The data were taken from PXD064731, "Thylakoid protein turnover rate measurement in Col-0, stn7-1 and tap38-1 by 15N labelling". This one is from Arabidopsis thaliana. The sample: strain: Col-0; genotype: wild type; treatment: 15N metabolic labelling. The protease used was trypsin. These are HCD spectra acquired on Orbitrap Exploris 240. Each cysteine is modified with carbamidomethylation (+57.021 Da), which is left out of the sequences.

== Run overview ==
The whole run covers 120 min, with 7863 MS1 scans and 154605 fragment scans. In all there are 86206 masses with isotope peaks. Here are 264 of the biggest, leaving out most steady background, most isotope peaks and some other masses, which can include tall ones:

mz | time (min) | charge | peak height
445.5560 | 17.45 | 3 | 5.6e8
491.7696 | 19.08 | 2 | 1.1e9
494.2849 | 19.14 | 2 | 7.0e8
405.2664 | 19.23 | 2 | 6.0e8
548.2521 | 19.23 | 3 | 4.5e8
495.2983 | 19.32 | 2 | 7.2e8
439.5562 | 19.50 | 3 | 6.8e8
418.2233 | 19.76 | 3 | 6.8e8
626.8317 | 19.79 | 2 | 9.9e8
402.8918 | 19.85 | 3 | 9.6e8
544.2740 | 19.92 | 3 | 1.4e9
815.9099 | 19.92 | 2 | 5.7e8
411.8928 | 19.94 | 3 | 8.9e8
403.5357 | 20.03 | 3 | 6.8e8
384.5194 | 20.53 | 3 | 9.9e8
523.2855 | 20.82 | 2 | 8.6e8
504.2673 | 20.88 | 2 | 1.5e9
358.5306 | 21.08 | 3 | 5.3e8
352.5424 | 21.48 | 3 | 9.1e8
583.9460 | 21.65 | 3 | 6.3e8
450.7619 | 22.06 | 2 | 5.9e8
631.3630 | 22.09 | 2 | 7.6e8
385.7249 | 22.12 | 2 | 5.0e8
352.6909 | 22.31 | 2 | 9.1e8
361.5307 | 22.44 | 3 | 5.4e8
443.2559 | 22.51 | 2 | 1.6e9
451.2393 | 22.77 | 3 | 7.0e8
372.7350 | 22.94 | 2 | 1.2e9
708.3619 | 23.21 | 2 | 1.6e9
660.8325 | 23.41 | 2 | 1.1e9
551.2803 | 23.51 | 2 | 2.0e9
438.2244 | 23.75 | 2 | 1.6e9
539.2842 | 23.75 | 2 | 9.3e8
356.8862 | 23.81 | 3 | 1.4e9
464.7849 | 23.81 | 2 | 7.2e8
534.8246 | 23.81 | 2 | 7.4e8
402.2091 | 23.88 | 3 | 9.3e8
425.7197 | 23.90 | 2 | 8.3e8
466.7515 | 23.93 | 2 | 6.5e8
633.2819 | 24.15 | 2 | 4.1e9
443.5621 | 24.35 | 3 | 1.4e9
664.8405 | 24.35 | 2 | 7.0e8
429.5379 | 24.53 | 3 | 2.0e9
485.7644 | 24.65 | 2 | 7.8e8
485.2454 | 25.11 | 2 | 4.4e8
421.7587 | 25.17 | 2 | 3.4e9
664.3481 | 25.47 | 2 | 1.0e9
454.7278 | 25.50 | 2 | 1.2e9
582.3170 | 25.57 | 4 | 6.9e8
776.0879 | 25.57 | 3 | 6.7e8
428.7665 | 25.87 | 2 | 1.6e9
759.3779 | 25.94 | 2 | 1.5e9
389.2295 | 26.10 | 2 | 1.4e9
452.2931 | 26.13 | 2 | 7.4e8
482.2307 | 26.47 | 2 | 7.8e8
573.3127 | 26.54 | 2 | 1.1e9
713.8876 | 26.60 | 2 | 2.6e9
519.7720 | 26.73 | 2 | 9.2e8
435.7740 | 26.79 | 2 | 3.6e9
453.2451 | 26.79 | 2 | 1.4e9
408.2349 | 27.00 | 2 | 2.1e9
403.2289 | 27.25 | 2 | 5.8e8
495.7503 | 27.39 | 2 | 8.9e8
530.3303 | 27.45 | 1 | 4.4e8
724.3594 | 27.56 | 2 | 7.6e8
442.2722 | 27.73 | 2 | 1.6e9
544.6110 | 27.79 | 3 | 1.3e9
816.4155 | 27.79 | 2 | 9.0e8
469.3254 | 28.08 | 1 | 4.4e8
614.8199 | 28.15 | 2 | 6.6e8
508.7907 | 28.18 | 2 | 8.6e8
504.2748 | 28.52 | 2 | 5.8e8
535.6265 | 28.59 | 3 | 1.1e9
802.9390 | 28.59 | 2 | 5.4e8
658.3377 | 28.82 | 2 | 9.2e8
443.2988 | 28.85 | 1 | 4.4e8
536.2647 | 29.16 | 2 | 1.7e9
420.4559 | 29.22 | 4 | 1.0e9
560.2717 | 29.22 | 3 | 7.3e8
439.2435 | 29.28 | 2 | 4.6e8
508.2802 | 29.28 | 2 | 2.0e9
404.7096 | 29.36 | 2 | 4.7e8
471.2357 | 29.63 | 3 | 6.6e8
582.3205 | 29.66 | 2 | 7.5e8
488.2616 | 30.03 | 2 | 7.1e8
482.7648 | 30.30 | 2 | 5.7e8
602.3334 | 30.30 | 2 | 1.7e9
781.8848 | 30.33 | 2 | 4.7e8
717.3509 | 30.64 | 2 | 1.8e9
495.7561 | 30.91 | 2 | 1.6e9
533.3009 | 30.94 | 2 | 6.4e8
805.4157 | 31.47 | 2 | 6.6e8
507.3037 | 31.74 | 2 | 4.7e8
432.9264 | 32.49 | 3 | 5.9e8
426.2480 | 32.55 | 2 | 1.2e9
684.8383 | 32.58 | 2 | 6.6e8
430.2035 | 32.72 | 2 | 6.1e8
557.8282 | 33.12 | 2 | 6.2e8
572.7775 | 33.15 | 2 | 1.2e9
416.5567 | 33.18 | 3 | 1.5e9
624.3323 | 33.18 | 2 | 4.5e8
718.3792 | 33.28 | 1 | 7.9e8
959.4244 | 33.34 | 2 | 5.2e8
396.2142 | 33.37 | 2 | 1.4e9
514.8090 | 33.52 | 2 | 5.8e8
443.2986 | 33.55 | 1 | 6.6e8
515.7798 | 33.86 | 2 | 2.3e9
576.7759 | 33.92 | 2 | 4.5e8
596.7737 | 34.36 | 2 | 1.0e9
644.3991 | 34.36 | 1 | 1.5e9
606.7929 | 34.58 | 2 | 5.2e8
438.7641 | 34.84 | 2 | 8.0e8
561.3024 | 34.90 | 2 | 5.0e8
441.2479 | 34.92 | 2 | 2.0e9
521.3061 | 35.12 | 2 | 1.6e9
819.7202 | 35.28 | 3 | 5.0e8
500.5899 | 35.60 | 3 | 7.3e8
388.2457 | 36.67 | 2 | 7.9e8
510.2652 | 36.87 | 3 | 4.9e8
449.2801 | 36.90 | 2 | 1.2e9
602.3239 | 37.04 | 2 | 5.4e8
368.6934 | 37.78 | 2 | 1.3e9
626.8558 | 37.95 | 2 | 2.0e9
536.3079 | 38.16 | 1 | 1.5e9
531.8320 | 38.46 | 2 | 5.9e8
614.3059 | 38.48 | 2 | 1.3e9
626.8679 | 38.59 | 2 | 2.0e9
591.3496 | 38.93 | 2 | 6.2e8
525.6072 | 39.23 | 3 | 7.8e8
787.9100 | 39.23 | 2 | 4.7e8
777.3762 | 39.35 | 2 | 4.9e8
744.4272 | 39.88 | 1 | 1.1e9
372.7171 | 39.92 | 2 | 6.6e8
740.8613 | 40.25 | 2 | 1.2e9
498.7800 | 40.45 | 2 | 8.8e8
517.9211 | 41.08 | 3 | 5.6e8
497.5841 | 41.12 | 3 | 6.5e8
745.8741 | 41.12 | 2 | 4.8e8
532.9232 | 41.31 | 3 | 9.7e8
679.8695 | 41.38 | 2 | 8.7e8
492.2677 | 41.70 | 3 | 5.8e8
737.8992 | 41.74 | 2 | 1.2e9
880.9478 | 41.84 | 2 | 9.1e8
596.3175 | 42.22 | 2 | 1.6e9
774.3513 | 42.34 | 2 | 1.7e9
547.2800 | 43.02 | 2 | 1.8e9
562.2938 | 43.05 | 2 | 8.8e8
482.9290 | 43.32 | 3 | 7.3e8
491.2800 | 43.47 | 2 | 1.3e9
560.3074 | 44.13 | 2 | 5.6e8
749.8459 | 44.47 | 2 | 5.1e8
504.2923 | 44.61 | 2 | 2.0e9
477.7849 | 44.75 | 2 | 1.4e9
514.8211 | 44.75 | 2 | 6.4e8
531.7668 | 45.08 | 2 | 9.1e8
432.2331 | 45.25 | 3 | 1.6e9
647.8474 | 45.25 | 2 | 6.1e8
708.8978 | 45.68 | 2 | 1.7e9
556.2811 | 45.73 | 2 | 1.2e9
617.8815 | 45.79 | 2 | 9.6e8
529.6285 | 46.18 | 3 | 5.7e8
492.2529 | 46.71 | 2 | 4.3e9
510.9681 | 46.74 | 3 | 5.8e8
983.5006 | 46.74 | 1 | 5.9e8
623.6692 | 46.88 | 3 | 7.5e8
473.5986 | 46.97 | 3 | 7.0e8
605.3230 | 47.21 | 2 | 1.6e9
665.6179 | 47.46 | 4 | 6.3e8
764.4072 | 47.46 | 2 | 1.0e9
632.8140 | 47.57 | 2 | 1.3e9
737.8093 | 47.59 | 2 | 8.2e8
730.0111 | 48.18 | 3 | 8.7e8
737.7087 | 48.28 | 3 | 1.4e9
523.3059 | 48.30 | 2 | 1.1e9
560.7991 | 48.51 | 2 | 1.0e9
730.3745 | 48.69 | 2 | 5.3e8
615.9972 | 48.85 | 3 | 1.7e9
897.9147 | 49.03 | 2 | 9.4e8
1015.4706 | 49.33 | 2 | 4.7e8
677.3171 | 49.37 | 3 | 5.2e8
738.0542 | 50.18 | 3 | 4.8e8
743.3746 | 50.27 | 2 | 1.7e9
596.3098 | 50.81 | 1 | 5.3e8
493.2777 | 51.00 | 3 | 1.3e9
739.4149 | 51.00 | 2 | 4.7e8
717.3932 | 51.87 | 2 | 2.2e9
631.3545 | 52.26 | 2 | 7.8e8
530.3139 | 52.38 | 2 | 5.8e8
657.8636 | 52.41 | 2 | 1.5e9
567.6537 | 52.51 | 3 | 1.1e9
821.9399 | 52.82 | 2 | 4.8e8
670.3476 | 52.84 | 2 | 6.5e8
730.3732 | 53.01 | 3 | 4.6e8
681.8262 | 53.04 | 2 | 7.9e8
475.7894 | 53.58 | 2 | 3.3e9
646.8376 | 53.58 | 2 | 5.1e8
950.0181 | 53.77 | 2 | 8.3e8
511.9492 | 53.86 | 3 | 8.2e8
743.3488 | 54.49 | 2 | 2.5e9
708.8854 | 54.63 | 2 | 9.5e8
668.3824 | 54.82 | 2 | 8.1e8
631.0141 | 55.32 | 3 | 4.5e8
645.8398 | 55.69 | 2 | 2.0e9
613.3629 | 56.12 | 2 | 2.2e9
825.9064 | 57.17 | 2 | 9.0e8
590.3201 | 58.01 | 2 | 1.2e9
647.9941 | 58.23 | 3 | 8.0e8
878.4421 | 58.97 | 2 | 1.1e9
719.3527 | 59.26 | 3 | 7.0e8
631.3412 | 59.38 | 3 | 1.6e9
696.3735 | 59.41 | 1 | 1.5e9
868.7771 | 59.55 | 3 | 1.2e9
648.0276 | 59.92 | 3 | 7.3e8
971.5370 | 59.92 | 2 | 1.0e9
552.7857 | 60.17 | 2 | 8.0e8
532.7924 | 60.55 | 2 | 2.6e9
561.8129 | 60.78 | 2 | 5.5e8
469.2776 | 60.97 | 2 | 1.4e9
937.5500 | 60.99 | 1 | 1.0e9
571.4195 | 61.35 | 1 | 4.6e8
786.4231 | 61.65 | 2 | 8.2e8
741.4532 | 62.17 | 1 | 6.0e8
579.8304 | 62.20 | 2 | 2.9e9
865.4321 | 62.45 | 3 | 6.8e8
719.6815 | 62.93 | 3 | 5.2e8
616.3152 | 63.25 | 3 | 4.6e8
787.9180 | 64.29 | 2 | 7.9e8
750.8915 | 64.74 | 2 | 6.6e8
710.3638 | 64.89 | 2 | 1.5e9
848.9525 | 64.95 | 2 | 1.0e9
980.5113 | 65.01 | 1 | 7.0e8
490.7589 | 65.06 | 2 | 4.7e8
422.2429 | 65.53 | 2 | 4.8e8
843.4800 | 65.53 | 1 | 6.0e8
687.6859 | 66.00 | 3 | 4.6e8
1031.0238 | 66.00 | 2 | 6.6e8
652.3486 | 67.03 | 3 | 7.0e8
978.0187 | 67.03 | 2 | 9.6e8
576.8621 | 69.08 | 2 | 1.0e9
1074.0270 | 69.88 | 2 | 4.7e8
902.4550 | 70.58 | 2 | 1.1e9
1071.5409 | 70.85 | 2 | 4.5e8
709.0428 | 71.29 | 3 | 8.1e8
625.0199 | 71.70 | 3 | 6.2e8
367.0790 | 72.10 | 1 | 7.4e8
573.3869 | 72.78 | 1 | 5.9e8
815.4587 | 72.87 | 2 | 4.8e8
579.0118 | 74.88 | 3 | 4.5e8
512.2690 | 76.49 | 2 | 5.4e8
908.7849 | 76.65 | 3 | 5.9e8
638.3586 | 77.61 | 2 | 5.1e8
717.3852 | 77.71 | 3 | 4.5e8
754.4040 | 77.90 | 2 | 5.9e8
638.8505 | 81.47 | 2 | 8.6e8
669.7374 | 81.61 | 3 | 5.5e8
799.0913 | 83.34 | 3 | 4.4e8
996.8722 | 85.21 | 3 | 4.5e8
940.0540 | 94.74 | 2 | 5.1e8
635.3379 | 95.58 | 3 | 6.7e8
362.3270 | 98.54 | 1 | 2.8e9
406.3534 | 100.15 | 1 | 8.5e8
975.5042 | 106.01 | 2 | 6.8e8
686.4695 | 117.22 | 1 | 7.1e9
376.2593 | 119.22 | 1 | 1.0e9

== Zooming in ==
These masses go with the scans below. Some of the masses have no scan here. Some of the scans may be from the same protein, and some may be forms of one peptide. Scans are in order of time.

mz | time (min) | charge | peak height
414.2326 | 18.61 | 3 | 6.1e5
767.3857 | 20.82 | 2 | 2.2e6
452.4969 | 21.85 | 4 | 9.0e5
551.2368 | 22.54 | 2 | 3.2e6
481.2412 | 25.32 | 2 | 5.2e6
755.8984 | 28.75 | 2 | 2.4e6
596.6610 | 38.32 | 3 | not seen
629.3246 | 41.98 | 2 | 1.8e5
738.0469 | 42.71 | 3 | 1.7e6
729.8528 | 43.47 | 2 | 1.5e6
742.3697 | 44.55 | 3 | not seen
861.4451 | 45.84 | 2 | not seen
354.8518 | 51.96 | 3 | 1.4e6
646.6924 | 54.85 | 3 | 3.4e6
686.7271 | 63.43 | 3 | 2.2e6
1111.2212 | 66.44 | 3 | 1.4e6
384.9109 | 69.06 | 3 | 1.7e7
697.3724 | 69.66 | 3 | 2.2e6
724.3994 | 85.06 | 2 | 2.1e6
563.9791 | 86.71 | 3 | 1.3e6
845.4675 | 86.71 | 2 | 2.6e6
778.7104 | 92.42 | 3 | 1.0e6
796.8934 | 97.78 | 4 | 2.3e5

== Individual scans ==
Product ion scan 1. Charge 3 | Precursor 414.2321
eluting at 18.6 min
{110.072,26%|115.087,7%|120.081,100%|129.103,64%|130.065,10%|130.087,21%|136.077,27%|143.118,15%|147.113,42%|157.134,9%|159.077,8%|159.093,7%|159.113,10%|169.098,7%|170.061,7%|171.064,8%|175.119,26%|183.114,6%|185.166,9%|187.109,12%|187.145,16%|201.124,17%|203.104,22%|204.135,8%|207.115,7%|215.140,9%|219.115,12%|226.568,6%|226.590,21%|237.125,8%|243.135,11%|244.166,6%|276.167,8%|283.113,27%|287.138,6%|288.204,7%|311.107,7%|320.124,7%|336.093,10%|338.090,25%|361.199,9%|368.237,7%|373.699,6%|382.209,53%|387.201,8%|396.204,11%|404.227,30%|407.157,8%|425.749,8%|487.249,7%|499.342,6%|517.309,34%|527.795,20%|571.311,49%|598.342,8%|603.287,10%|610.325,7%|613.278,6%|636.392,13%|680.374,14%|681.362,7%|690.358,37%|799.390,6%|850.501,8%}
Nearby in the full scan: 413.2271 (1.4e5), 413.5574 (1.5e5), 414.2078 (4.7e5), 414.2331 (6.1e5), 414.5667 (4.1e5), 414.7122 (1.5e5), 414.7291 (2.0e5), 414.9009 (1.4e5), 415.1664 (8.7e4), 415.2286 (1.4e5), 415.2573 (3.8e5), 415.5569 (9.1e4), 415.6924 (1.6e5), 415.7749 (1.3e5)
Proposed peptide: VSGFDVHRPVK, 0.99
Protein: DEAD-box ATP-dependent RNA helicase 24 (RH24, O22907)
Labelled peaks: 110.072 = imm. H; 120.081 = imm. F; 129.103 = y1-H2O; 130.087 = y1-NH3; 147.113 = y1; 159.113 = a2; 169.098 = b2-H2O; 187.109 = b2; 320.124 = internal GFD; 368.237 = y6(2+); 407.157 = internal SGFD; 425.749 = y7(2+); 499.342 = y4; 527.795 = y9(2+); 571.311 = y10(2+); 636.392 = y5; 850.501 = y7

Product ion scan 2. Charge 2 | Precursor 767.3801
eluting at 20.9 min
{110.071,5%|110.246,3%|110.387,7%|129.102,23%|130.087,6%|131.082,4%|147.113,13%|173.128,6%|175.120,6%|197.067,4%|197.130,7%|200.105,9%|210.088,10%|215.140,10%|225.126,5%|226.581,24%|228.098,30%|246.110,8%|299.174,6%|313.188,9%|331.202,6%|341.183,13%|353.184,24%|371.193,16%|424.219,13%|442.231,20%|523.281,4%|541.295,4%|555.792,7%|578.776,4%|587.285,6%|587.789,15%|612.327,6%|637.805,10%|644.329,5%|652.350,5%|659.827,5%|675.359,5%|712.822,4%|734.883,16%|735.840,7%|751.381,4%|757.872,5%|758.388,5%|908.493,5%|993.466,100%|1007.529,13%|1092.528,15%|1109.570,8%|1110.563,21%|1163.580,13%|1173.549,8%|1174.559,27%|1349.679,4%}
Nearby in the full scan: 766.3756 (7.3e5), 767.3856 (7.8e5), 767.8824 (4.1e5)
Proposed peptide: EIQAVPEDEGYRK, 0.85
Protein: Probable NADH dehydrogenase [ubiquinone] 1 alpha subcomplex subunit 5, mitochondrial (At5g52840, Q9FLX7)
Labelled peaks: 129.102 = y1-H2O; 130.087 = y1-NH3; 147.113 = y1; 197.130 = internal VP; 200.105 = internal QA; 215.140 = a2; 225.126 = b2-H2O; 299.174 = internal QAV; 313.188 = internal IQA; 353.184 = b3-H2O; 371.193 = b3; 424.219 = b4-H2O; 442.231 = b4; 523.281 = b5-H2O; 541.295 = b5; 637.805 = y11-NH3(2+); 652.350 = y5; 758.388 = precursor-H2O(2+); 993.466 = y8; 1092.528 = y9; 1163.580 = y10

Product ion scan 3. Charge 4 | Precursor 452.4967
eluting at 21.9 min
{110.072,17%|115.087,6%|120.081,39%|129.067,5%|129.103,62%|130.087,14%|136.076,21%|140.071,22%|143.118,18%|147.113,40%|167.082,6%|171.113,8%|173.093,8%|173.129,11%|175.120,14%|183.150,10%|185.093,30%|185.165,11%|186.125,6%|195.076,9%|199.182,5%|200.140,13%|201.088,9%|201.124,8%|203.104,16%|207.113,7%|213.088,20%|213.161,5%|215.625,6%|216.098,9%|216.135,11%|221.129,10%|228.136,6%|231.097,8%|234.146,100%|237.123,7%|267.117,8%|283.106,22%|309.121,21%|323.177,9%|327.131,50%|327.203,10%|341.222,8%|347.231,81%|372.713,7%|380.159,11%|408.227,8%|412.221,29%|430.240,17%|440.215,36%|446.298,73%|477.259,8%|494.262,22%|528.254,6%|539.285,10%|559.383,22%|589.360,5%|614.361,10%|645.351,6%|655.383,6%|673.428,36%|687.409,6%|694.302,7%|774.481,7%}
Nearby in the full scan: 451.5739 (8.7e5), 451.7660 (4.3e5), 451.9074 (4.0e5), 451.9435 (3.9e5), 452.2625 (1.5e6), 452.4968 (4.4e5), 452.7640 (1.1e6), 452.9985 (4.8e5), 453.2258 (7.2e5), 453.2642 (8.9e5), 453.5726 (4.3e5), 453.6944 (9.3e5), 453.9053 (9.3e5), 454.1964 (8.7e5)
Proposed peptide: no confident match

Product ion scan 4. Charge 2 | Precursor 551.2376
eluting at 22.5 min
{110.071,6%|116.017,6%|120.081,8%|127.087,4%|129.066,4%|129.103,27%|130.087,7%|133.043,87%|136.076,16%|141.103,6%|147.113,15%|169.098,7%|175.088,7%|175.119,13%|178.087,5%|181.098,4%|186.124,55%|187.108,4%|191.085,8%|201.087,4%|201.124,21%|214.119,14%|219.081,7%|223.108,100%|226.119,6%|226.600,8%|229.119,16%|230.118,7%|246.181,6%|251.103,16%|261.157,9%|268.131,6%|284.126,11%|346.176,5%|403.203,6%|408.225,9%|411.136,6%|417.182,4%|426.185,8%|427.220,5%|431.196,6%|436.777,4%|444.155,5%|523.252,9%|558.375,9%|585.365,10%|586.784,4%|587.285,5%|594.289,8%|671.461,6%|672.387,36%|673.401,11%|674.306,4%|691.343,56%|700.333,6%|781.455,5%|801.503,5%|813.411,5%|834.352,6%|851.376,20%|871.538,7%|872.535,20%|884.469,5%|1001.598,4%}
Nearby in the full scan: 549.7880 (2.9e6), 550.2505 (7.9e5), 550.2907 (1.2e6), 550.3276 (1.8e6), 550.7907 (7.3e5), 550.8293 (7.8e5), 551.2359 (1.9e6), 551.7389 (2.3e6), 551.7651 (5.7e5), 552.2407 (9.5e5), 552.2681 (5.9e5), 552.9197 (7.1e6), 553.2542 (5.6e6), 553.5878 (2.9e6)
Proposed peptide: SYCPADFNK, 0.99
Protein: Glutamyl-tRNA reductase-binding protein, chloroplastic (GLUTRBP, Q9LU39)
Labelled peaks: 120.081 = imm. F; 129.103 = y1-H2O; 130.087 = y1-NH3; 133.043 = imm. C(cam); 136.076 = imm. Y; 147.113 = y1; 223.108 = a2; 251.103 = b2; 261.157 = y2; 284.126 = internal PAD; 346.176 = y6(2+); 408.225 = y3; 411.136 = b3; 417.182 = y7-H2O(2+); 431.196 = internal PADF; 444.155 = internal CPAD; 523.252 = y4; 594.289 = y5; 691.343 = y6; 834.352 = y7-NH3; 851.376 = y7

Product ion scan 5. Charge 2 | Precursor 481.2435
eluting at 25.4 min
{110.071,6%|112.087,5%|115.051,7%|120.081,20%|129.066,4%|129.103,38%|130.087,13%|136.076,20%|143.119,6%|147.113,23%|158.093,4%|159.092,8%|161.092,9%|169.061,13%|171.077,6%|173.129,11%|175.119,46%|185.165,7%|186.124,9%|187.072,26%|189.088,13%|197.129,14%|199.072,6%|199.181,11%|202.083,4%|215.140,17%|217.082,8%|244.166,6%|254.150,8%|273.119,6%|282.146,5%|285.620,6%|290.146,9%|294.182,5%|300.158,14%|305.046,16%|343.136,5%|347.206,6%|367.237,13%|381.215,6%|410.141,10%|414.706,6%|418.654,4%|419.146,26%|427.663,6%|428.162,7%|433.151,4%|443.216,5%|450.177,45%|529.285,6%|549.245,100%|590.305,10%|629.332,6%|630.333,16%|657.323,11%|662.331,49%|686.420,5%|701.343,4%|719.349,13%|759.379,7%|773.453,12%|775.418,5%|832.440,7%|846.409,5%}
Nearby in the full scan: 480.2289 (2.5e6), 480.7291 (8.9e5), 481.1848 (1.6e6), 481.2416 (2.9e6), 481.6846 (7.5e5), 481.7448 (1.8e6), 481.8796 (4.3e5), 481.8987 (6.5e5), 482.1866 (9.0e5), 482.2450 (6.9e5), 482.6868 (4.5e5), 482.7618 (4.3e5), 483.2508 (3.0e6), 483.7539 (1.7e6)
Proposed peptide: EGLIVCDR, 0.99
Protein: Protein TRIGALACTOSYLDIACYLGLYCEROL 2, chloroplastic (TGD2, Q9LTR2)
Labelled peaks: 112.087 = imm. R-NH3; 158.093 = y1-NH3; 169.061 = b2-H2O; 175.119 = y1; 187.072 = b2; 273.119 = y2-NH3; 282.146 = b3-H2O; 290.146 = y2; 300.158 = b3; 433.151 = y3-NH3; 450.177 = y3; 549.245 = y4; 662.331 = y5; 775.418 = y6; 832.440 = y7

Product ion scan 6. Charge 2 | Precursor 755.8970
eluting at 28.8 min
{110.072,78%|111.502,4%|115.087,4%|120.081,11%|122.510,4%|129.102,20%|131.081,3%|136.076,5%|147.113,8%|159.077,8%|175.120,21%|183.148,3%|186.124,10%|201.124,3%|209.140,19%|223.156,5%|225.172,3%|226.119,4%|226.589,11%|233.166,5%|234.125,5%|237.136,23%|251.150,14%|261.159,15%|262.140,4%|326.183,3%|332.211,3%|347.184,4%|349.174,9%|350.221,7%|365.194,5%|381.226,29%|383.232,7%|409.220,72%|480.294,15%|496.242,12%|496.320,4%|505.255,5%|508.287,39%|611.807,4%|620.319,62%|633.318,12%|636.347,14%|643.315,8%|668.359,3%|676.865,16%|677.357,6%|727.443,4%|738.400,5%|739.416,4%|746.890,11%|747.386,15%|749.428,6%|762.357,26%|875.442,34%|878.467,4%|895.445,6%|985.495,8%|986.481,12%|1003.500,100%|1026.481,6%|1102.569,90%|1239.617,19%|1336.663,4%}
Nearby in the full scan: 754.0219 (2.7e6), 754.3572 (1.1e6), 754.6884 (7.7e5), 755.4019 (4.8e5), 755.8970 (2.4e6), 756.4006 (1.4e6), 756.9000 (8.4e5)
Proposed peptide: SALHVQLEQCGLR, 0.99
Protein: Glutamyl-tRNA reductase-binding protein, chloroplastic (GLUTRBP, Q9LU39)
Labelled peaks: 110.072 = imm. H; 131.081 = a2; 159.077 = b2; 175.120 = y1; 209.140 = internal HV-CO; 223.156 = internal LH-CO; 237.136 = internal HV; 251.150 = internal LH; 350.221 = internal LHV; 365.194 = internal HVQ; 381.226 = a4; 409.220 = b4; 480.294 = a5; 505.255 = y4; 508.287 = b5; 611.807 = y10-NH3(2+); 620.319 = y10(2+); 633.318 = y5; 636.347 = b6; 676.865 = y11(2+); 746.890 = precursor-H2O(2+); 747.386 = precursor-NH3(2+); 749.428 = b7; 762.357 = y6; 875.442 = y7; 878.467 = b8; 985.495 = y8-H2O; 986.481 = y8-NH3; 1003.500 = y8; 1102.569 = y9; 1239.617 = y10; 1336.663 = b12

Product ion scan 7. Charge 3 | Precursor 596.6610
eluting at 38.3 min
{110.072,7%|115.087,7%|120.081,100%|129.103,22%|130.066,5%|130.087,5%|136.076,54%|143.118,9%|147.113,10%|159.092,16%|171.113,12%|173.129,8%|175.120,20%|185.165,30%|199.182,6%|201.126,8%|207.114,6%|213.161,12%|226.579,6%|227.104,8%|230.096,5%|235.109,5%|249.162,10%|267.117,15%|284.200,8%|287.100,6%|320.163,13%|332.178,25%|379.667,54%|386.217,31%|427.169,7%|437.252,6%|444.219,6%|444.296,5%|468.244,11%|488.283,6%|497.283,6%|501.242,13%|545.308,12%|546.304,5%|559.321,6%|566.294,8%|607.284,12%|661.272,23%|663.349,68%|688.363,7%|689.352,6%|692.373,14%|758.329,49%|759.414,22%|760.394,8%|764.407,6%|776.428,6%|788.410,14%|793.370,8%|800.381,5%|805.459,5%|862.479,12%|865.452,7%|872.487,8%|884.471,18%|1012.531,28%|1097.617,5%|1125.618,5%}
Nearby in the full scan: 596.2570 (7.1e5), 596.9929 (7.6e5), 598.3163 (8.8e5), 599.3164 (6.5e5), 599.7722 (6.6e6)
Proposed peptide: VLTRPMADQLPEVYR, 0.99
Protein: Prohibitin-6, mitochondrial (PHB6, Q9SIL6)
Labelled peaks: 136.076 = imm. Y; 175.120 = y1; 185.165 = a2; 213.161 = b2; 332.178 = y5(2+); 437.252 = y3; 468.244 = internal QLPE; 566.294 = y4; 663.349 = y5; 759.414 = y6-NH3; 776.428 = y6; 788.410 = y13(2+); 884.471 = b8; 1012.531 = b9; 1097.617 = a10; 1125.618 = b10

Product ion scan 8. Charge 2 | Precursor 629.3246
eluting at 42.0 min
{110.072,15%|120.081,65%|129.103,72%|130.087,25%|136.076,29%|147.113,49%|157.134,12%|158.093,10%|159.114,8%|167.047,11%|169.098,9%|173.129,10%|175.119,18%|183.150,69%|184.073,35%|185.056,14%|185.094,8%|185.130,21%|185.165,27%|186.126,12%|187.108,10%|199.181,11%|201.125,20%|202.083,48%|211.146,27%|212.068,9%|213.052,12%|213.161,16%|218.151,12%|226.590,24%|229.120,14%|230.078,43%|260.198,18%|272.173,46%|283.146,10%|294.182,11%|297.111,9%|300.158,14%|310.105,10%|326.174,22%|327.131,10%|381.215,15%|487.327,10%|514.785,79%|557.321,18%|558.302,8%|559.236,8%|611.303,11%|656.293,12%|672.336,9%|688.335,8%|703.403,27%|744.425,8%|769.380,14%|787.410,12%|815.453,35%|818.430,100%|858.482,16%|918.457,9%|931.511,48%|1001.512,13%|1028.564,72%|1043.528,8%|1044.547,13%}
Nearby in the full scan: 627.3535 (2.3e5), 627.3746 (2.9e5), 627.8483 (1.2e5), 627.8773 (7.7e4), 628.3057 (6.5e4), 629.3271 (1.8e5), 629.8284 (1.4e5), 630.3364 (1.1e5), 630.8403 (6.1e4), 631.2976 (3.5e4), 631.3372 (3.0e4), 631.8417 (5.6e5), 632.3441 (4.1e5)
Proposed peptide: NDPLDSENLLK, 0.99
Protein: Mitochondrial import receptor subunit TOM20-2 (TOM20-2, P82873)
Labelled peaks: 129.103 = y1-H2O; 130.087 = y1-NH3; 147.113 = y1; 202.083 = a2; 212.068 = b2-H2O; 213.052 = b2-NH3; 230.078 = b2; 260.198 = y2; 310.105 = b3-NH3; 326.174 = internal DPL; 327.131 = b3; 487.327 = y4; 514.785 = y9(2+); 656.293 = internal PLDSEN; 703.403 = y6; 818.430 = y7; 931.511 = y8; 1028.564 = y9

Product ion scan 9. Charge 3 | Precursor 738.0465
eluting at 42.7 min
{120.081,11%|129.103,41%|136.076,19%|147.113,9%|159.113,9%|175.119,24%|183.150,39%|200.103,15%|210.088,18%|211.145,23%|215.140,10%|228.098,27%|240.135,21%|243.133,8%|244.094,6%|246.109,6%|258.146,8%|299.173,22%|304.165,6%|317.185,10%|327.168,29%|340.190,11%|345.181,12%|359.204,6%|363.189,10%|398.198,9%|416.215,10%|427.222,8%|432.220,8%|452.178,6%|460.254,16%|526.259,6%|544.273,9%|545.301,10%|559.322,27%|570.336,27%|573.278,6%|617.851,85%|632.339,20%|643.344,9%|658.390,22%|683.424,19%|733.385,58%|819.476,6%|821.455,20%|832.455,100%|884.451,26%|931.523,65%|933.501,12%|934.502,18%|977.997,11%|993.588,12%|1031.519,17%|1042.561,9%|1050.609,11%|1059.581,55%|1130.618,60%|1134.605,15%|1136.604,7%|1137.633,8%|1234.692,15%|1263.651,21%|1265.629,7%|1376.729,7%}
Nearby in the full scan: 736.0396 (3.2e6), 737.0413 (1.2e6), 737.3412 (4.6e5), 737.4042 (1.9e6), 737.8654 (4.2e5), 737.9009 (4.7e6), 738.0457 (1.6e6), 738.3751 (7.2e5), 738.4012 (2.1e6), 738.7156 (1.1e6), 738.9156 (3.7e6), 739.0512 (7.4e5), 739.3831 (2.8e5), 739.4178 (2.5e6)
Proposed peptide: EKFGEEVKEDSLYVVAVDR, 0.90
Protein: Glutamyl-tRNA reductase-binding protein, chloroplastic (GLUTRBP, Q9LU39)
Labelled peaks: 120.081 = imm. F; 136.076 = imm. Y; 175.119 = y1; 240.135 = b2-H2O; 258.146 = b2; 460.254 = y4; 559.322 = y5; 658.390 = y6; 821.455 = y7; 977.997 = y17(2+); 1136.604 = y10
Another precursor seems to contribute: ASSVAQVVTSLQER (2+, m/z 737.90): 246.109 = b3; 304.165 = y2; 345.181 = b4; 416.215 = b5; 432.220 = y3; 544.273 = b6; 632.339 = y5; 643.344 = b7; 733.385 = y6; 832.455 = y7; 931.523 = y8; 1059.581 = y9; 1130.618 = y10

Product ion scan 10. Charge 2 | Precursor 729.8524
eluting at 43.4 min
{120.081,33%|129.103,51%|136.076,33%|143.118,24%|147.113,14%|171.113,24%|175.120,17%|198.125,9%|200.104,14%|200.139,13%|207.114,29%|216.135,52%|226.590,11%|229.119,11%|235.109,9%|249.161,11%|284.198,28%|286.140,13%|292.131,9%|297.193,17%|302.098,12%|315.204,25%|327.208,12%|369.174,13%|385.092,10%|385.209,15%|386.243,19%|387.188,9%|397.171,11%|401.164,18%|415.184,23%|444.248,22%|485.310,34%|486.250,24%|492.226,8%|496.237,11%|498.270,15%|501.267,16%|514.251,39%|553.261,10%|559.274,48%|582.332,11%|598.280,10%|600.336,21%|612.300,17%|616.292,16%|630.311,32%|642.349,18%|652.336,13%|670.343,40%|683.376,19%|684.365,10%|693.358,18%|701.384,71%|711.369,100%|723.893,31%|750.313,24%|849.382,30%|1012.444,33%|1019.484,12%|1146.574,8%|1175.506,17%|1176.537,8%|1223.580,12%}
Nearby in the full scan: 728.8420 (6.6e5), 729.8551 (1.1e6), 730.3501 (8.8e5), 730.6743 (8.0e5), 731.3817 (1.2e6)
Proposed peptide: GLLYYVEENCAK, 0.99
Protein: GPI inositol-deacylase (At5g17670, A0A5S9Y515)
Labelled peaks: 129.103 = y1-H2O; 136.076 = imm. Y; 143.118 = a2; 147.113 = y1; 171.113 = b2; 200.139 = y2-H2O; 284.198 = b3; 492.226 = y4; 750.313 = y6; 849.382 = y7; 1012.444 = y8; 1175.506 = y9

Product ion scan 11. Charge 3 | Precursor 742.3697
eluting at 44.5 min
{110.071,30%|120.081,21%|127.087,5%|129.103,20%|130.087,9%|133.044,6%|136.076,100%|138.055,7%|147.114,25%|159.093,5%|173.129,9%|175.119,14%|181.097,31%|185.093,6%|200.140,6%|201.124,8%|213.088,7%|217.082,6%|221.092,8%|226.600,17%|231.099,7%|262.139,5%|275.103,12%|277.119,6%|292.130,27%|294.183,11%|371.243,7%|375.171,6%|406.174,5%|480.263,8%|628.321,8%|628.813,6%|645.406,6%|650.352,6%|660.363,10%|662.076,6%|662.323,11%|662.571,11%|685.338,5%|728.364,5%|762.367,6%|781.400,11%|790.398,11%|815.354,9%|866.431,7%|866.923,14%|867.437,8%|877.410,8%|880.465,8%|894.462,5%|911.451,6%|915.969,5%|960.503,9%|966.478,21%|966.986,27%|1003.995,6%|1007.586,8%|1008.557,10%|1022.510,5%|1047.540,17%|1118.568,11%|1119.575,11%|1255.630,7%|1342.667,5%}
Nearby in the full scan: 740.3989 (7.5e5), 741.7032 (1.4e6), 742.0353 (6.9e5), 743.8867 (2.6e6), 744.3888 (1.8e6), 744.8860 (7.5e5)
Proposed peptide: YQTVFELSHASGICTGTPVR selected as M+2, 0.99
Protein: Protein TRIGALACTOSYLDIACYLGLYCEROL 2, chloroplastic (TGD2, Q9LTR2)
Labelled peaks: 110.071 = imm. H; 120.081 = imm. F; 133.044 = imm. C(cam); 136.076 = imm. Y; 173.129 = internal TV-CO; 175.119 = y1; 201.124 = internal TV; 275.103 = b2-NH3; 277.119 = internal FE; 292.130 = b2; 371.243 = y3; 375.171 = b3-H2O; 628.321 = y12(2+); 728.364 = y14(2+); 790.398 = y7; 866.431 = y16(2+); 915.969 = y17(2+); 960.503 = y9; 966.478 = y18(2+); 966.986 = y18(2+) M+1; 1047.540 = y10; 1118.568 = y11; 1119.575 = y11 M+1; 1255.630 = y12; 1342.667 = y13

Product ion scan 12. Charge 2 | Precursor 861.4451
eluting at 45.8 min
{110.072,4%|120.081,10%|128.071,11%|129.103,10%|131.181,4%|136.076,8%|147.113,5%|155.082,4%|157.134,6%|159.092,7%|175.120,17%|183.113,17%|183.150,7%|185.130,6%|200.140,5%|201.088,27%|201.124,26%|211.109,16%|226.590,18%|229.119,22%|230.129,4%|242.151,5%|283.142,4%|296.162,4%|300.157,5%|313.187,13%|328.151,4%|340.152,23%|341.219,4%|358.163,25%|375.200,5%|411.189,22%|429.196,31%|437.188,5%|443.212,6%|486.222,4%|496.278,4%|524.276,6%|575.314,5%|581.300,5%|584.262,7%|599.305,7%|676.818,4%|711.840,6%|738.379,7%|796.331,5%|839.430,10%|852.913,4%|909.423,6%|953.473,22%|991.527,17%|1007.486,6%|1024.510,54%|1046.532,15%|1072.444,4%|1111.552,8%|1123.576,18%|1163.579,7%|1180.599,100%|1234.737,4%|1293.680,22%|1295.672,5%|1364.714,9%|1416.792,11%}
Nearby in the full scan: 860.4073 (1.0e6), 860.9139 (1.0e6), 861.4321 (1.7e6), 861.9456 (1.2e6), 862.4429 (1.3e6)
Proposed peptide: EVEAIGVANTYSLAER, 0.99
Protein: Protein TRIGALACTOSYLDIACYLGLYCEROL 2, chloroplastic (TGD2, Q9LTR2)
Labelled peaks: 136.076 = imm. Y; 157.134 = internal AI-CO; 175.120 = y1; 185.130 = internal AI; 201.088 = internal EA; 201.124 = a2; 211.109 = b2-H2O; 229.119 = b2; 242.151 = internal AIG; 300.157 = internal VEA; 340.152 = b3-H2O; 341.219 = internal AIGV; 358.163 = b3; 375.200 = y3; 411.189 = b4-H2O; 429.196 = b4; 524.276 = b5-H2O; 575.314 = y5; 581.300 = b6-H2O; 599.305 = b6; 738.379 = y6; 839.430 = y7; 953.473 = y8; 1007.486 = y9-NH3; 1024.510 = y9; 1123.576 = y10; 1163.579 = y11-NH3; 1180.599 = y11; 1293.680 = y12; 1364.714 = y13

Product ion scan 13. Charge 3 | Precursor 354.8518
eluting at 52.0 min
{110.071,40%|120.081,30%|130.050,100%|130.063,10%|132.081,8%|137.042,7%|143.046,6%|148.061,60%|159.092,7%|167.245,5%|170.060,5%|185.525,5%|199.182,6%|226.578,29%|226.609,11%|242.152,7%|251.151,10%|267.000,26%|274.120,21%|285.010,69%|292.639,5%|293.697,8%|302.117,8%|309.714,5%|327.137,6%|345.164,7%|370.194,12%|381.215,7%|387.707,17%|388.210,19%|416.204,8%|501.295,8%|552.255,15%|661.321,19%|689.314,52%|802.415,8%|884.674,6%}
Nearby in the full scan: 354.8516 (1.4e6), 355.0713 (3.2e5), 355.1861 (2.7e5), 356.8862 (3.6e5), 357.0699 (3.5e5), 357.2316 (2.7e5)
Proposed peptide: DWIHHLLE, 0.98
Protein: GPI inositol-deacylase (At5g17670, A0A5S9Y515)
Labelled peaks: 110.071 = imm. H; 130.050 = y1-H2O; 148.061 = y1; 159.092 = imm. W; 251.151 = internal IH; 274.120 = a2; 302.117 = b2; 345.164 = b5(2+); 381.215 = y6(2+); 388.210 = internal IHH; 501.295 = internal IHHL; 552.255 = b4; 661.321 = a5; 689.314 = b5; 802.415 = b6

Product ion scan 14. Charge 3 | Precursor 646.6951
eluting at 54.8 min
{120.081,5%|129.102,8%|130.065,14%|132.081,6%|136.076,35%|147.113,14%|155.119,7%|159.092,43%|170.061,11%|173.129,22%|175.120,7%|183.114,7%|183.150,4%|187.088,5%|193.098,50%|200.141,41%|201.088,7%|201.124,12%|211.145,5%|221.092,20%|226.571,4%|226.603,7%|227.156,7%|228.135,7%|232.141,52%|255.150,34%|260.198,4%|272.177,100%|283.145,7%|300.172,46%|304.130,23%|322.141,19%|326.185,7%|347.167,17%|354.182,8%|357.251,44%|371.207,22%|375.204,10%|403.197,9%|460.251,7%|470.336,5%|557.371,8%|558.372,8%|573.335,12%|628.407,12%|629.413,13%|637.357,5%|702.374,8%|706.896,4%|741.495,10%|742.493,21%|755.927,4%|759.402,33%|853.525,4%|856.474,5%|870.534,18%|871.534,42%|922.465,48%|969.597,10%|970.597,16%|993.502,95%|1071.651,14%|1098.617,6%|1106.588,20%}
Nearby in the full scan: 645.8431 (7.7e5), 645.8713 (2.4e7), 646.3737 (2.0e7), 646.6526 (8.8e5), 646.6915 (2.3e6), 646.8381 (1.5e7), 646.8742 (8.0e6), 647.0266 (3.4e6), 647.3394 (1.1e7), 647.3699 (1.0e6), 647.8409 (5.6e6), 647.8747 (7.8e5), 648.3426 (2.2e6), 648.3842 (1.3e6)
Proposed peptide: NIEAVAEIEDDKIIIPR, 0.90
Protein: Protein TRIGALACTOSYLDIACYLGLYCEROL 2, chloroplastic (TGD2, Q9LTR2)
Labelled peaks: 175.120 = y1; 200.141 = a2; 228.135 = b2; 255.150 = y2-NH3; 272.177 = y2; 755.927 = y13(2+); 1098.617 = y9
Another precursor seems to contribute: GYTVELASLPLK (2+, m/z 645.87): 147.113 = y1; 221.092 = b2; 260.198 = y2; 322.141 = b3; 357.251 = y3; 470.336 = y4; 557.371 = y5; 628.407 = y6; 741.495 = y7; 870.534 = y8; 969.597 = y9

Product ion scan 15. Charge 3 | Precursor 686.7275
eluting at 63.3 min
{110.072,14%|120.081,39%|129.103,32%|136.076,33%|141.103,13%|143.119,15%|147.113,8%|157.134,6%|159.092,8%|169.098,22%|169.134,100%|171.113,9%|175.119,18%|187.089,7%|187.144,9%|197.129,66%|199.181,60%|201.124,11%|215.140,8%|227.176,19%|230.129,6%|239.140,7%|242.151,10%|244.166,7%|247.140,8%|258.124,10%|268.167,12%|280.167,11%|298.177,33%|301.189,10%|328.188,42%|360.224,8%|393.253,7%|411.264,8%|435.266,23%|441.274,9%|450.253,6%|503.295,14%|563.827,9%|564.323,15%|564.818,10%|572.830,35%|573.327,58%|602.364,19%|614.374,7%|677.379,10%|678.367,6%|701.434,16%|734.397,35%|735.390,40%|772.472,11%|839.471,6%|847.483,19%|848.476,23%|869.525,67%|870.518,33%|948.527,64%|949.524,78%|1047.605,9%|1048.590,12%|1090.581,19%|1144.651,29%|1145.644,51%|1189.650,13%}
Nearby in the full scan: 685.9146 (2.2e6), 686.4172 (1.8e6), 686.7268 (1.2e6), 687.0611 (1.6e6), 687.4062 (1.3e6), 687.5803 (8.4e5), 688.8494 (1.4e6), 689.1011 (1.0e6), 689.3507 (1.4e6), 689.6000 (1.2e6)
Proposed peptide: KLEVTLGEYGVPAVVAAVSR, 0.90
Protein: GPI inositol-deacylase (At5g17670, A0A5S9Y515)
Labelled peaks: 136.076 = imm. Y; 175.119 = y1; 435.266 = y9(2+); 503.295 = y5; 602.364 = y6; 701.434 = y7; 772.472 = y8; 869.525 = y9; 1090.581 = b10; 1189.650 = b11

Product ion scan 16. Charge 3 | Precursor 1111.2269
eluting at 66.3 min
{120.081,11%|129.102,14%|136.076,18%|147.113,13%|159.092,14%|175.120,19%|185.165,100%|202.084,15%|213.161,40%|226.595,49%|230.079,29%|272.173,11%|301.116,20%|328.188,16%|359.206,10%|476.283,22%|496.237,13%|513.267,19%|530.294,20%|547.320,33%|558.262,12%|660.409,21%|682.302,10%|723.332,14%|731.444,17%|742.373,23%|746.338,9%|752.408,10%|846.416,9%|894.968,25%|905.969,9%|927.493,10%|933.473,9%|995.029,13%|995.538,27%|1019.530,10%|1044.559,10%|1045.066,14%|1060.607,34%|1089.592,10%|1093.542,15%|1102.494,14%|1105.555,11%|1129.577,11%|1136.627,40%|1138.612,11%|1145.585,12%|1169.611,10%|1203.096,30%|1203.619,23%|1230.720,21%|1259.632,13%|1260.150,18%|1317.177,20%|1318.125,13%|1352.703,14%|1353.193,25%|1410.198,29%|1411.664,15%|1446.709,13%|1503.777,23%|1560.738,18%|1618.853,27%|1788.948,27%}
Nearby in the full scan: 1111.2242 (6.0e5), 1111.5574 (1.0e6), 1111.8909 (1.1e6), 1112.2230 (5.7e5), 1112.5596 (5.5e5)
Proposed peptide: LVDNADADIDSDVTVGIDSGEGISELAIASNKK, 0.99
Protein: GPI inositol-deacylase (At5g17670, A0A5S9Y515)
Labelled peaks: 129.102 = y1-H2O; 147.113 = y1; 185.165 = a2; 202.084 = internal SN; 213.161 = b2; 230.079 = internal DN; 301.116 = internal DNA; 328.188 = b3; 476.283 = y4; 496.237 = b5-NH3; 513.267 = b5; 530.294 = y5-NH3; 547.320 = y5; 660.409 = y6; 682.302 = b7-NH3; 731.444 = y7; 752.408 = y15(2+); 894.968 = y18(2+); 995.029 = y20(2+); 995.538 = y20(2+) M+1; 1044.559 = y21(2+); 1045.066 = y21(2+) M+1; 1060.607 = y10; 1093.542 = y22-NH3(2+); 1105.555 = precursor-NH3(3+); 1145.585 = y23(2+); 1203.096 = y24(2+); 1230.720 = y12; 1259.632 = y25(2+); 1317.177 = y26(2+); 1352.703 = y27(2+); 1353.193 = y27(2+) M+1; 1410.198 = y28(2+); 1503.777 = y15; 1618.853 = y16; 1788.948 = y18

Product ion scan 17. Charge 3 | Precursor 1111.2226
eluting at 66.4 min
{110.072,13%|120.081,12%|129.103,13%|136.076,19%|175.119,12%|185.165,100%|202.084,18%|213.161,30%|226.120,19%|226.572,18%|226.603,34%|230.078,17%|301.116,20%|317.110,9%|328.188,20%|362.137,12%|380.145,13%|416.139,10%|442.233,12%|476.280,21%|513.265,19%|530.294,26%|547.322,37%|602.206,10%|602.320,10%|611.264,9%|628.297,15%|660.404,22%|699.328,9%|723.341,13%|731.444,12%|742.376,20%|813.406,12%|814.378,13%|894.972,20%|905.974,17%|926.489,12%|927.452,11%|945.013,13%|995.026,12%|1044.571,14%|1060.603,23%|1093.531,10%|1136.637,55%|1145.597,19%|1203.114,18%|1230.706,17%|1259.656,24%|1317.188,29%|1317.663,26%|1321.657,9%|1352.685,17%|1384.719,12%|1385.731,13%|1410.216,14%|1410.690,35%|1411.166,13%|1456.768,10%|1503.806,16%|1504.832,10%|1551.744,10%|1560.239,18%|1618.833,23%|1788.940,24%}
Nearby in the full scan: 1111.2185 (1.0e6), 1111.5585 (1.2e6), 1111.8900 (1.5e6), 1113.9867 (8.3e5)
Same precursor as scan 16 and at about the same time. Recurring here: scan 16's y18(2+), y20(2+), y21(2+), y23(2+), y24(2+), y25(2+), y27(2+) and y28(2+).
Proposed peptide: LVDNADADIDSDVTVGIDSGEGISELAIASNKK, 0.99
Protein: GPI inositol-deacylase (At5g17670, A0A5S9Y515)
Labelled peaks: 129.103 = y1-H2O; 185.165 = a2; 202.084 = internal SN; 213.161 = b2; 230.078 = internal DN; 301.116 = internal DNA; 328.188 = b3; 442.233 = b4; 476.280 = y4; 513.265 = b5; 530.294 = y5-NH3; 547.322 = y5; 611.264 = b6-NH3; 628.297 = b6; 660.404 = y6; 699.328 = b7; 731.444 = y7; 894.972 = y18(2+); 927.452 = b9; 995.026 = y20(2+); 1044.571 = y21(2+); 1060.603 = y10; 1145.597 = y23(2+); 1203.114 = y24(2+); 1230.706 = y12; 1259.656 = y25(2+); 1352.685 = y27(2+); 1410.216 = y28(2+); 1503.806 = y15; 1551.744 = y31-NH3(2+); 1560.239 = y31(2+); 1618.833 = y16; 1788.940 = y18

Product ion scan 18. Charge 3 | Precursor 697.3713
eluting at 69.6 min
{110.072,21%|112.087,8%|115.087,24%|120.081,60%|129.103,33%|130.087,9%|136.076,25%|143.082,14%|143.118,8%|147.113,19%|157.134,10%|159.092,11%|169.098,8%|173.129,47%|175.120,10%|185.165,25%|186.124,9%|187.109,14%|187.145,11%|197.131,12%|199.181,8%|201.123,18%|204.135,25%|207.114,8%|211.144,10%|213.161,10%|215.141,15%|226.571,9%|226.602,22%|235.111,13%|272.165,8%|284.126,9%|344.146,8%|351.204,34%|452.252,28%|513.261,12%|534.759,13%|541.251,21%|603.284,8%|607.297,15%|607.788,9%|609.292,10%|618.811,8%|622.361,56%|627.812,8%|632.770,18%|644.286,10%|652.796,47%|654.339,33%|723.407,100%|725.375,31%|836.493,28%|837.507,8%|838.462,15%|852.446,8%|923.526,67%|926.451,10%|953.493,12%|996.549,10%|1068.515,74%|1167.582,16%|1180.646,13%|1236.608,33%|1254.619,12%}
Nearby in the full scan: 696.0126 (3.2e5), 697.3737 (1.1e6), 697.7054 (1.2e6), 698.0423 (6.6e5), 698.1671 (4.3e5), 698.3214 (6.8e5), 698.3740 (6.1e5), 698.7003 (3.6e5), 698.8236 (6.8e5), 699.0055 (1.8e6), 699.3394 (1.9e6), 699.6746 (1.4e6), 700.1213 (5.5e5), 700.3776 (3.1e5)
Proposed peptide: AANFHIALDDVSITGLTFGK, 0.99
Protein: Prohibitin-6, mitochondrial (PHB6, Q9SIL6)
Labelled peaks: 110.072 = imm. H; 115.087 = a2; 120.081 = imm. F; 129.103 = y1-H2O; 130.087 = y1-NH3; 143.082 = b2; 147.113 = y1; 173.129 = internal SI-CO; 186.124 = y2-H2O; 187.109 = y2-NH3; 187.145 = internal IT-CO; 197.131 = internal IT-H2O; 201.123 = internal SI; 204.135 = y2; 215.141 = internal IT; 344.146 = internal LDD; 351.204 = y3; 452.252 = y4; 513.261 = a5; 534.759 = b10(2+); 541.251 = b5; 618.811 = b12-H2O(2+); 622.361 = y6; 627.812 = b12(2+); 654.339 = b6; 723.407 = y7; 725.375 = b7; 836.493 = y8; 838.462 = b8; 923.526 = y9; 953.493 = b9; 1068.515 = b10; 1167.582 = b11; 1236.608 = b12-H2O; 1254.619 = b12

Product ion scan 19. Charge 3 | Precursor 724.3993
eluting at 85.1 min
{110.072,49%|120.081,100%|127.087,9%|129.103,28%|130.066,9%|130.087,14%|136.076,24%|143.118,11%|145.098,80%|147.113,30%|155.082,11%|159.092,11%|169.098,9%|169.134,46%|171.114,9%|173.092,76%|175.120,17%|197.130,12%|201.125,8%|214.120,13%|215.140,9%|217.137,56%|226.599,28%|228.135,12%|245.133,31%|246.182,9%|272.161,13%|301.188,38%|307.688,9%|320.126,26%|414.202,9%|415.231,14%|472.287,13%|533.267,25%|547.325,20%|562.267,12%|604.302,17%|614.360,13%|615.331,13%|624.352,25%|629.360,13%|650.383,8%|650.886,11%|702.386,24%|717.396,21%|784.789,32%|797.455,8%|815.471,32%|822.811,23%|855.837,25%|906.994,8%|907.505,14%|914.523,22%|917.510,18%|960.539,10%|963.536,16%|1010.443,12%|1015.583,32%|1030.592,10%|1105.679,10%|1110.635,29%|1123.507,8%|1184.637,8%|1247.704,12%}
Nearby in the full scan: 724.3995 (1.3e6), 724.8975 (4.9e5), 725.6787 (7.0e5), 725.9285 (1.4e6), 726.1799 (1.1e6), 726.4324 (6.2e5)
Proposed peptide: LMLNDAISKLEEALTINPGK selected as M+1, 0.90
Protein: Mitochondrial import receptor subunit TOM20-2 (TOM20-2, P82873)
Labelled peaks: 129.103 = y1-H2O; 130.087 = y1-NH3; 147.113 = y1; 217.137 = a2; 245.133 = b2; 301.188 = y3; 415.231 = y4; 629.360 = y6; 906.994 = y17(2+); 963.536 = y18(2+)

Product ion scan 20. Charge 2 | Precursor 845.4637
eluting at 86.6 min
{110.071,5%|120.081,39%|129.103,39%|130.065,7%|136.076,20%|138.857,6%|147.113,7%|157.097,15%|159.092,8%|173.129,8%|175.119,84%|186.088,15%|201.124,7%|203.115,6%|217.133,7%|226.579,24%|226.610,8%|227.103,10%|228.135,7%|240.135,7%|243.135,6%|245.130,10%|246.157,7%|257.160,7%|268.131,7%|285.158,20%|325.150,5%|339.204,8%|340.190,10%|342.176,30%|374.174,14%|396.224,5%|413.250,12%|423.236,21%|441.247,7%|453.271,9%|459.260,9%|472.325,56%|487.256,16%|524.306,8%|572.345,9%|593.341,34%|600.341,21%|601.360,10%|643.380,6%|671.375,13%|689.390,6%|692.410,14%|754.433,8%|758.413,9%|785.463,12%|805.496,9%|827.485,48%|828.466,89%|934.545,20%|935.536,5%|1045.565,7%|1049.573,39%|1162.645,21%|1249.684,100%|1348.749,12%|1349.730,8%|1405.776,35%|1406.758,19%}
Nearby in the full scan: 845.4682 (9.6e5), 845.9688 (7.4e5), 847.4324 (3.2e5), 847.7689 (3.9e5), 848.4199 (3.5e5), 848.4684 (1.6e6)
Proposed peptide: GVQGVSLDELVGIFTR, 0.99
Protein: Protein TRIGALACTOSYLDIACYLGLYCEROL 2, chloroplastic (TGD2, Q9LTR2)
Labelled peaks: 120.081 = imm. F; 129.103 = a2; 157.097 = b2; 173.129 = internal SL-CO; 175.119 = y1; 186.088 = internal QG; 201.124 = internal SL; 228.135 = internal VQ; 243.135 = internal EL; 257.160 = a3; 268.131 = b3-NH3; 285.158 = b3; 325.150 = b4-NH3; 342.176 = b4; 413.250 = a5; 423.236 = y3; 441.247 = b5; 459.260 = y8-NH3(2+); 593.341 = y5; 692.410 = y6; 758.413 = y14-H2O(2+); 805.496 = y7; 934.545 = y8; 1049.573 = y9; 1162.645 = y10; 1249.684 = y11; 1348.749 = y12; 1405.776 = y13

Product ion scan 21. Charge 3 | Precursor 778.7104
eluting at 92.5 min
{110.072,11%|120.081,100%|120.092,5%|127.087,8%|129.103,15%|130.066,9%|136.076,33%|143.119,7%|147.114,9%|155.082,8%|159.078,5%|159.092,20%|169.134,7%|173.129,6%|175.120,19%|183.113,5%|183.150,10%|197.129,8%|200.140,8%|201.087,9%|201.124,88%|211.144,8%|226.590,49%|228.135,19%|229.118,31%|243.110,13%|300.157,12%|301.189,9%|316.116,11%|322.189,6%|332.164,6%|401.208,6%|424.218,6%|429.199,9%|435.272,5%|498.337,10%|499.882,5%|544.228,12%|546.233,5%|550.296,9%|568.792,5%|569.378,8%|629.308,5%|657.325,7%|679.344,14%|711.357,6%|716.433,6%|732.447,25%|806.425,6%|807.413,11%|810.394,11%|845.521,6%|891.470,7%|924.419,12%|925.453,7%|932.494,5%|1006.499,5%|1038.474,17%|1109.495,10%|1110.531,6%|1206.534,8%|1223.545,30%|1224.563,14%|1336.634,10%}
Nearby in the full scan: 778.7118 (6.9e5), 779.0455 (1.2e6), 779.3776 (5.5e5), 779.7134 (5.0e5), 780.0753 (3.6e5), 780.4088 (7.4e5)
Proposed peptide: DIAEDIVNQINANNMEDIFR, 0.99
Protein: Glutamyl-tRNA reductase-binding protein, chloroplastic (GLUTRBP, Q9LU39)
Labelled peaks: 120.081 = imm. F; 175.120 = y1; 200.140 = internal IN-CO; 201.087 = internal AE; 201.124 = a2; 228.135 = internal IN; 229.118 = b2; 243.110 = internal NQ; 300.157 = b3; 316.116 = internal AED; 322.189 = y2; 429.199 = b4; 435.272 = y3; 544.228 = b5; 550.296 = y4; 679.344 = y5; 810.394 = y6; 924.419 = y7; 1038.474 = y8; 1109.495 = y9; 1206.534 = y10-NH3; 1223.545 = y10; 1336.634 = y11

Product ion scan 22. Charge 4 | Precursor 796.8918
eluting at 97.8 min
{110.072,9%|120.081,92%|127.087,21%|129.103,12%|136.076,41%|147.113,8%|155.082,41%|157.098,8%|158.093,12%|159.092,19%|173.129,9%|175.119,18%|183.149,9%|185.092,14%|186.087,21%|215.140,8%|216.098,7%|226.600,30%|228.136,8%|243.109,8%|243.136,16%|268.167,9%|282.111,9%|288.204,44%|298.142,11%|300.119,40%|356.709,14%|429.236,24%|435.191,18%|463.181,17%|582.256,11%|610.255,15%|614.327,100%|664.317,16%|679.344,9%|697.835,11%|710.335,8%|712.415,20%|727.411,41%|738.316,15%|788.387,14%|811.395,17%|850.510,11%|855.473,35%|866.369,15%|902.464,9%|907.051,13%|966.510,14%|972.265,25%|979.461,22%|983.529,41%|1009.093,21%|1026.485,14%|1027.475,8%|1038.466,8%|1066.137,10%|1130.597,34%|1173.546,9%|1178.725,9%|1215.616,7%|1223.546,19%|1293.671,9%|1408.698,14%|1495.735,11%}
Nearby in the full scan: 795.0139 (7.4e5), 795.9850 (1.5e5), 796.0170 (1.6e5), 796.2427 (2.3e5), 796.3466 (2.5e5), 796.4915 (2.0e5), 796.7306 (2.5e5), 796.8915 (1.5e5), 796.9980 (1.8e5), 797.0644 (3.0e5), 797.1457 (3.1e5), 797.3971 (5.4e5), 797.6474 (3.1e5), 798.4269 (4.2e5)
Against scan 21, this peptide measures about 850.43 Da heavier. The peaks in common include that scan's y1, y5, y8 and y10.
Proposed peptide: NASPDPLRDIAEDIVNQINANNMEDIFR, 0.90
Protein: Glutamyl-tRNA reductase-binding protein, chloroplastic (GLUTRBP, Q9LU39)
Labelled peaks: 120.081 = imm. F; 158.093 = a2; 175.119 = y1; 186.087 = b2; 582.256 = b6; 679.344 = y5; 697.835 = b13(2+); 1038.466 = y8; 1223.546 = y10

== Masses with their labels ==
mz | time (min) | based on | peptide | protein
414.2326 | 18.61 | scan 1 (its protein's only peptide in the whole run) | VSGFDVHRPVK | RH24 (rests on one peptide)
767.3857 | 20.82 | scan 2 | EIQAVPEDEGYRK | At5g52840
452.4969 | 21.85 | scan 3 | unknown | -
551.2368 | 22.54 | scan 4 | SYCPADFNK | GLUTRBP
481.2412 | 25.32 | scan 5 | EGLIVCDR | TGD2
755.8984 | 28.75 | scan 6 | SALHVQLEQCGLR | GLUTRBP
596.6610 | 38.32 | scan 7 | VLTRPMADQLPEVYR | PHB6
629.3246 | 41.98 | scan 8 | NDPLDSENLLK | TOM20-2
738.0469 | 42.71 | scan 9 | EKFGEEVKEDSLYVVAVDR | GLUTRBP
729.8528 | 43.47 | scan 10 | GLLYYVEENCAK | GPI inositol-deacylase (A0A5S9Y515)
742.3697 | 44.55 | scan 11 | YQTVFELSHASGICTGTPVR selected as M+2 | TGD2
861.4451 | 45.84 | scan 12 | EVEAIGVANTYSLAER | TGD2
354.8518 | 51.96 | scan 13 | DWIHHLLE | GPI inositol-deacylase (A0A5S9Y515)
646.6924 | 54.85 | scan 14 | NIEAVAEIEDDKIIIPR | TGD2
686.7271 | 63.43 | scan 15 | KLEVTLGEYGVPAVVAAVSR | GPI inositol-deacylase (A0A5S9Y515)
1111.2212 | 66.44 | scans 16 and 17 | LVDNADADIDSDVTVGIDSGEGISELAIASNKK | GPI inositol-deacylase (A0A5S9Y515)
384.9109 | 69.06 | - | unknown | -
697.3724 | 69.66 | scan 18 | AANFHIALDDVSITGLTFGK | PHB6
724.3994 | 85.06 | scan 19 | LMLNDAISKLEEALTINPGK selected as M+1 | TOM20-2
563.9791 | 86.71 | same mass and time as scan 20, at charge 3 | GVQGVSLDELVGIFTR | TGD2
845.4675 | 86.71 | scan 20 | GVQGVSLDELVGIFTR | TGD2
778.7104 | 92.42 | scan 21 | DIAEDIVNQINANNMEDIFR | GLUTRBP
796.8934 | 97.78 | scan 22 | NASPDPLRDIAEDIVNQINANNMEDIFR | GLUTRBP

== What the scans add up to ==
- Scans 4, 6, 9, 21 and 22: 5 peptides of Glutamyl-tRNA reductase-binding protein, chloroplastic (GLUTRBP, Q9LU39). These scans cover residues 115-127, 155-173, 194-221 and 290-298 of its 317 residues.
- Scans 5, 11, 12, 14 and 20: 5 peptides of Protein TRIGALACTOSYLDIACYLGLYCEROL 2, chloroplastic (TGD2, Q9LTR2). These scans cover residues 129-148, 166-182, 222-229, 234-249 and 253-268 of its 381 residues.
- Scans 7 and 18: 2 peptides of Prohibitin-6, mitochondrial (PHB6, Q9SIL6). These scans cover residues 101-115 and 165-184 of its 286 residues.
- Scans 8 and 19: 2 peptides of Mitochondrial import receptor subunit TOM20-2 (TOM20-2, P82873). These scans cover residues 27-37 and 56-75 of its 210 residues.
- Scans 10, 13, 15, 16 and 17: 4 peptides of GPI inositol-deacylase (At5g17670, A0A5S9Y515). These scans cover residues 50-69, 168-179, 201-233 and 302-309 of its 309 residues.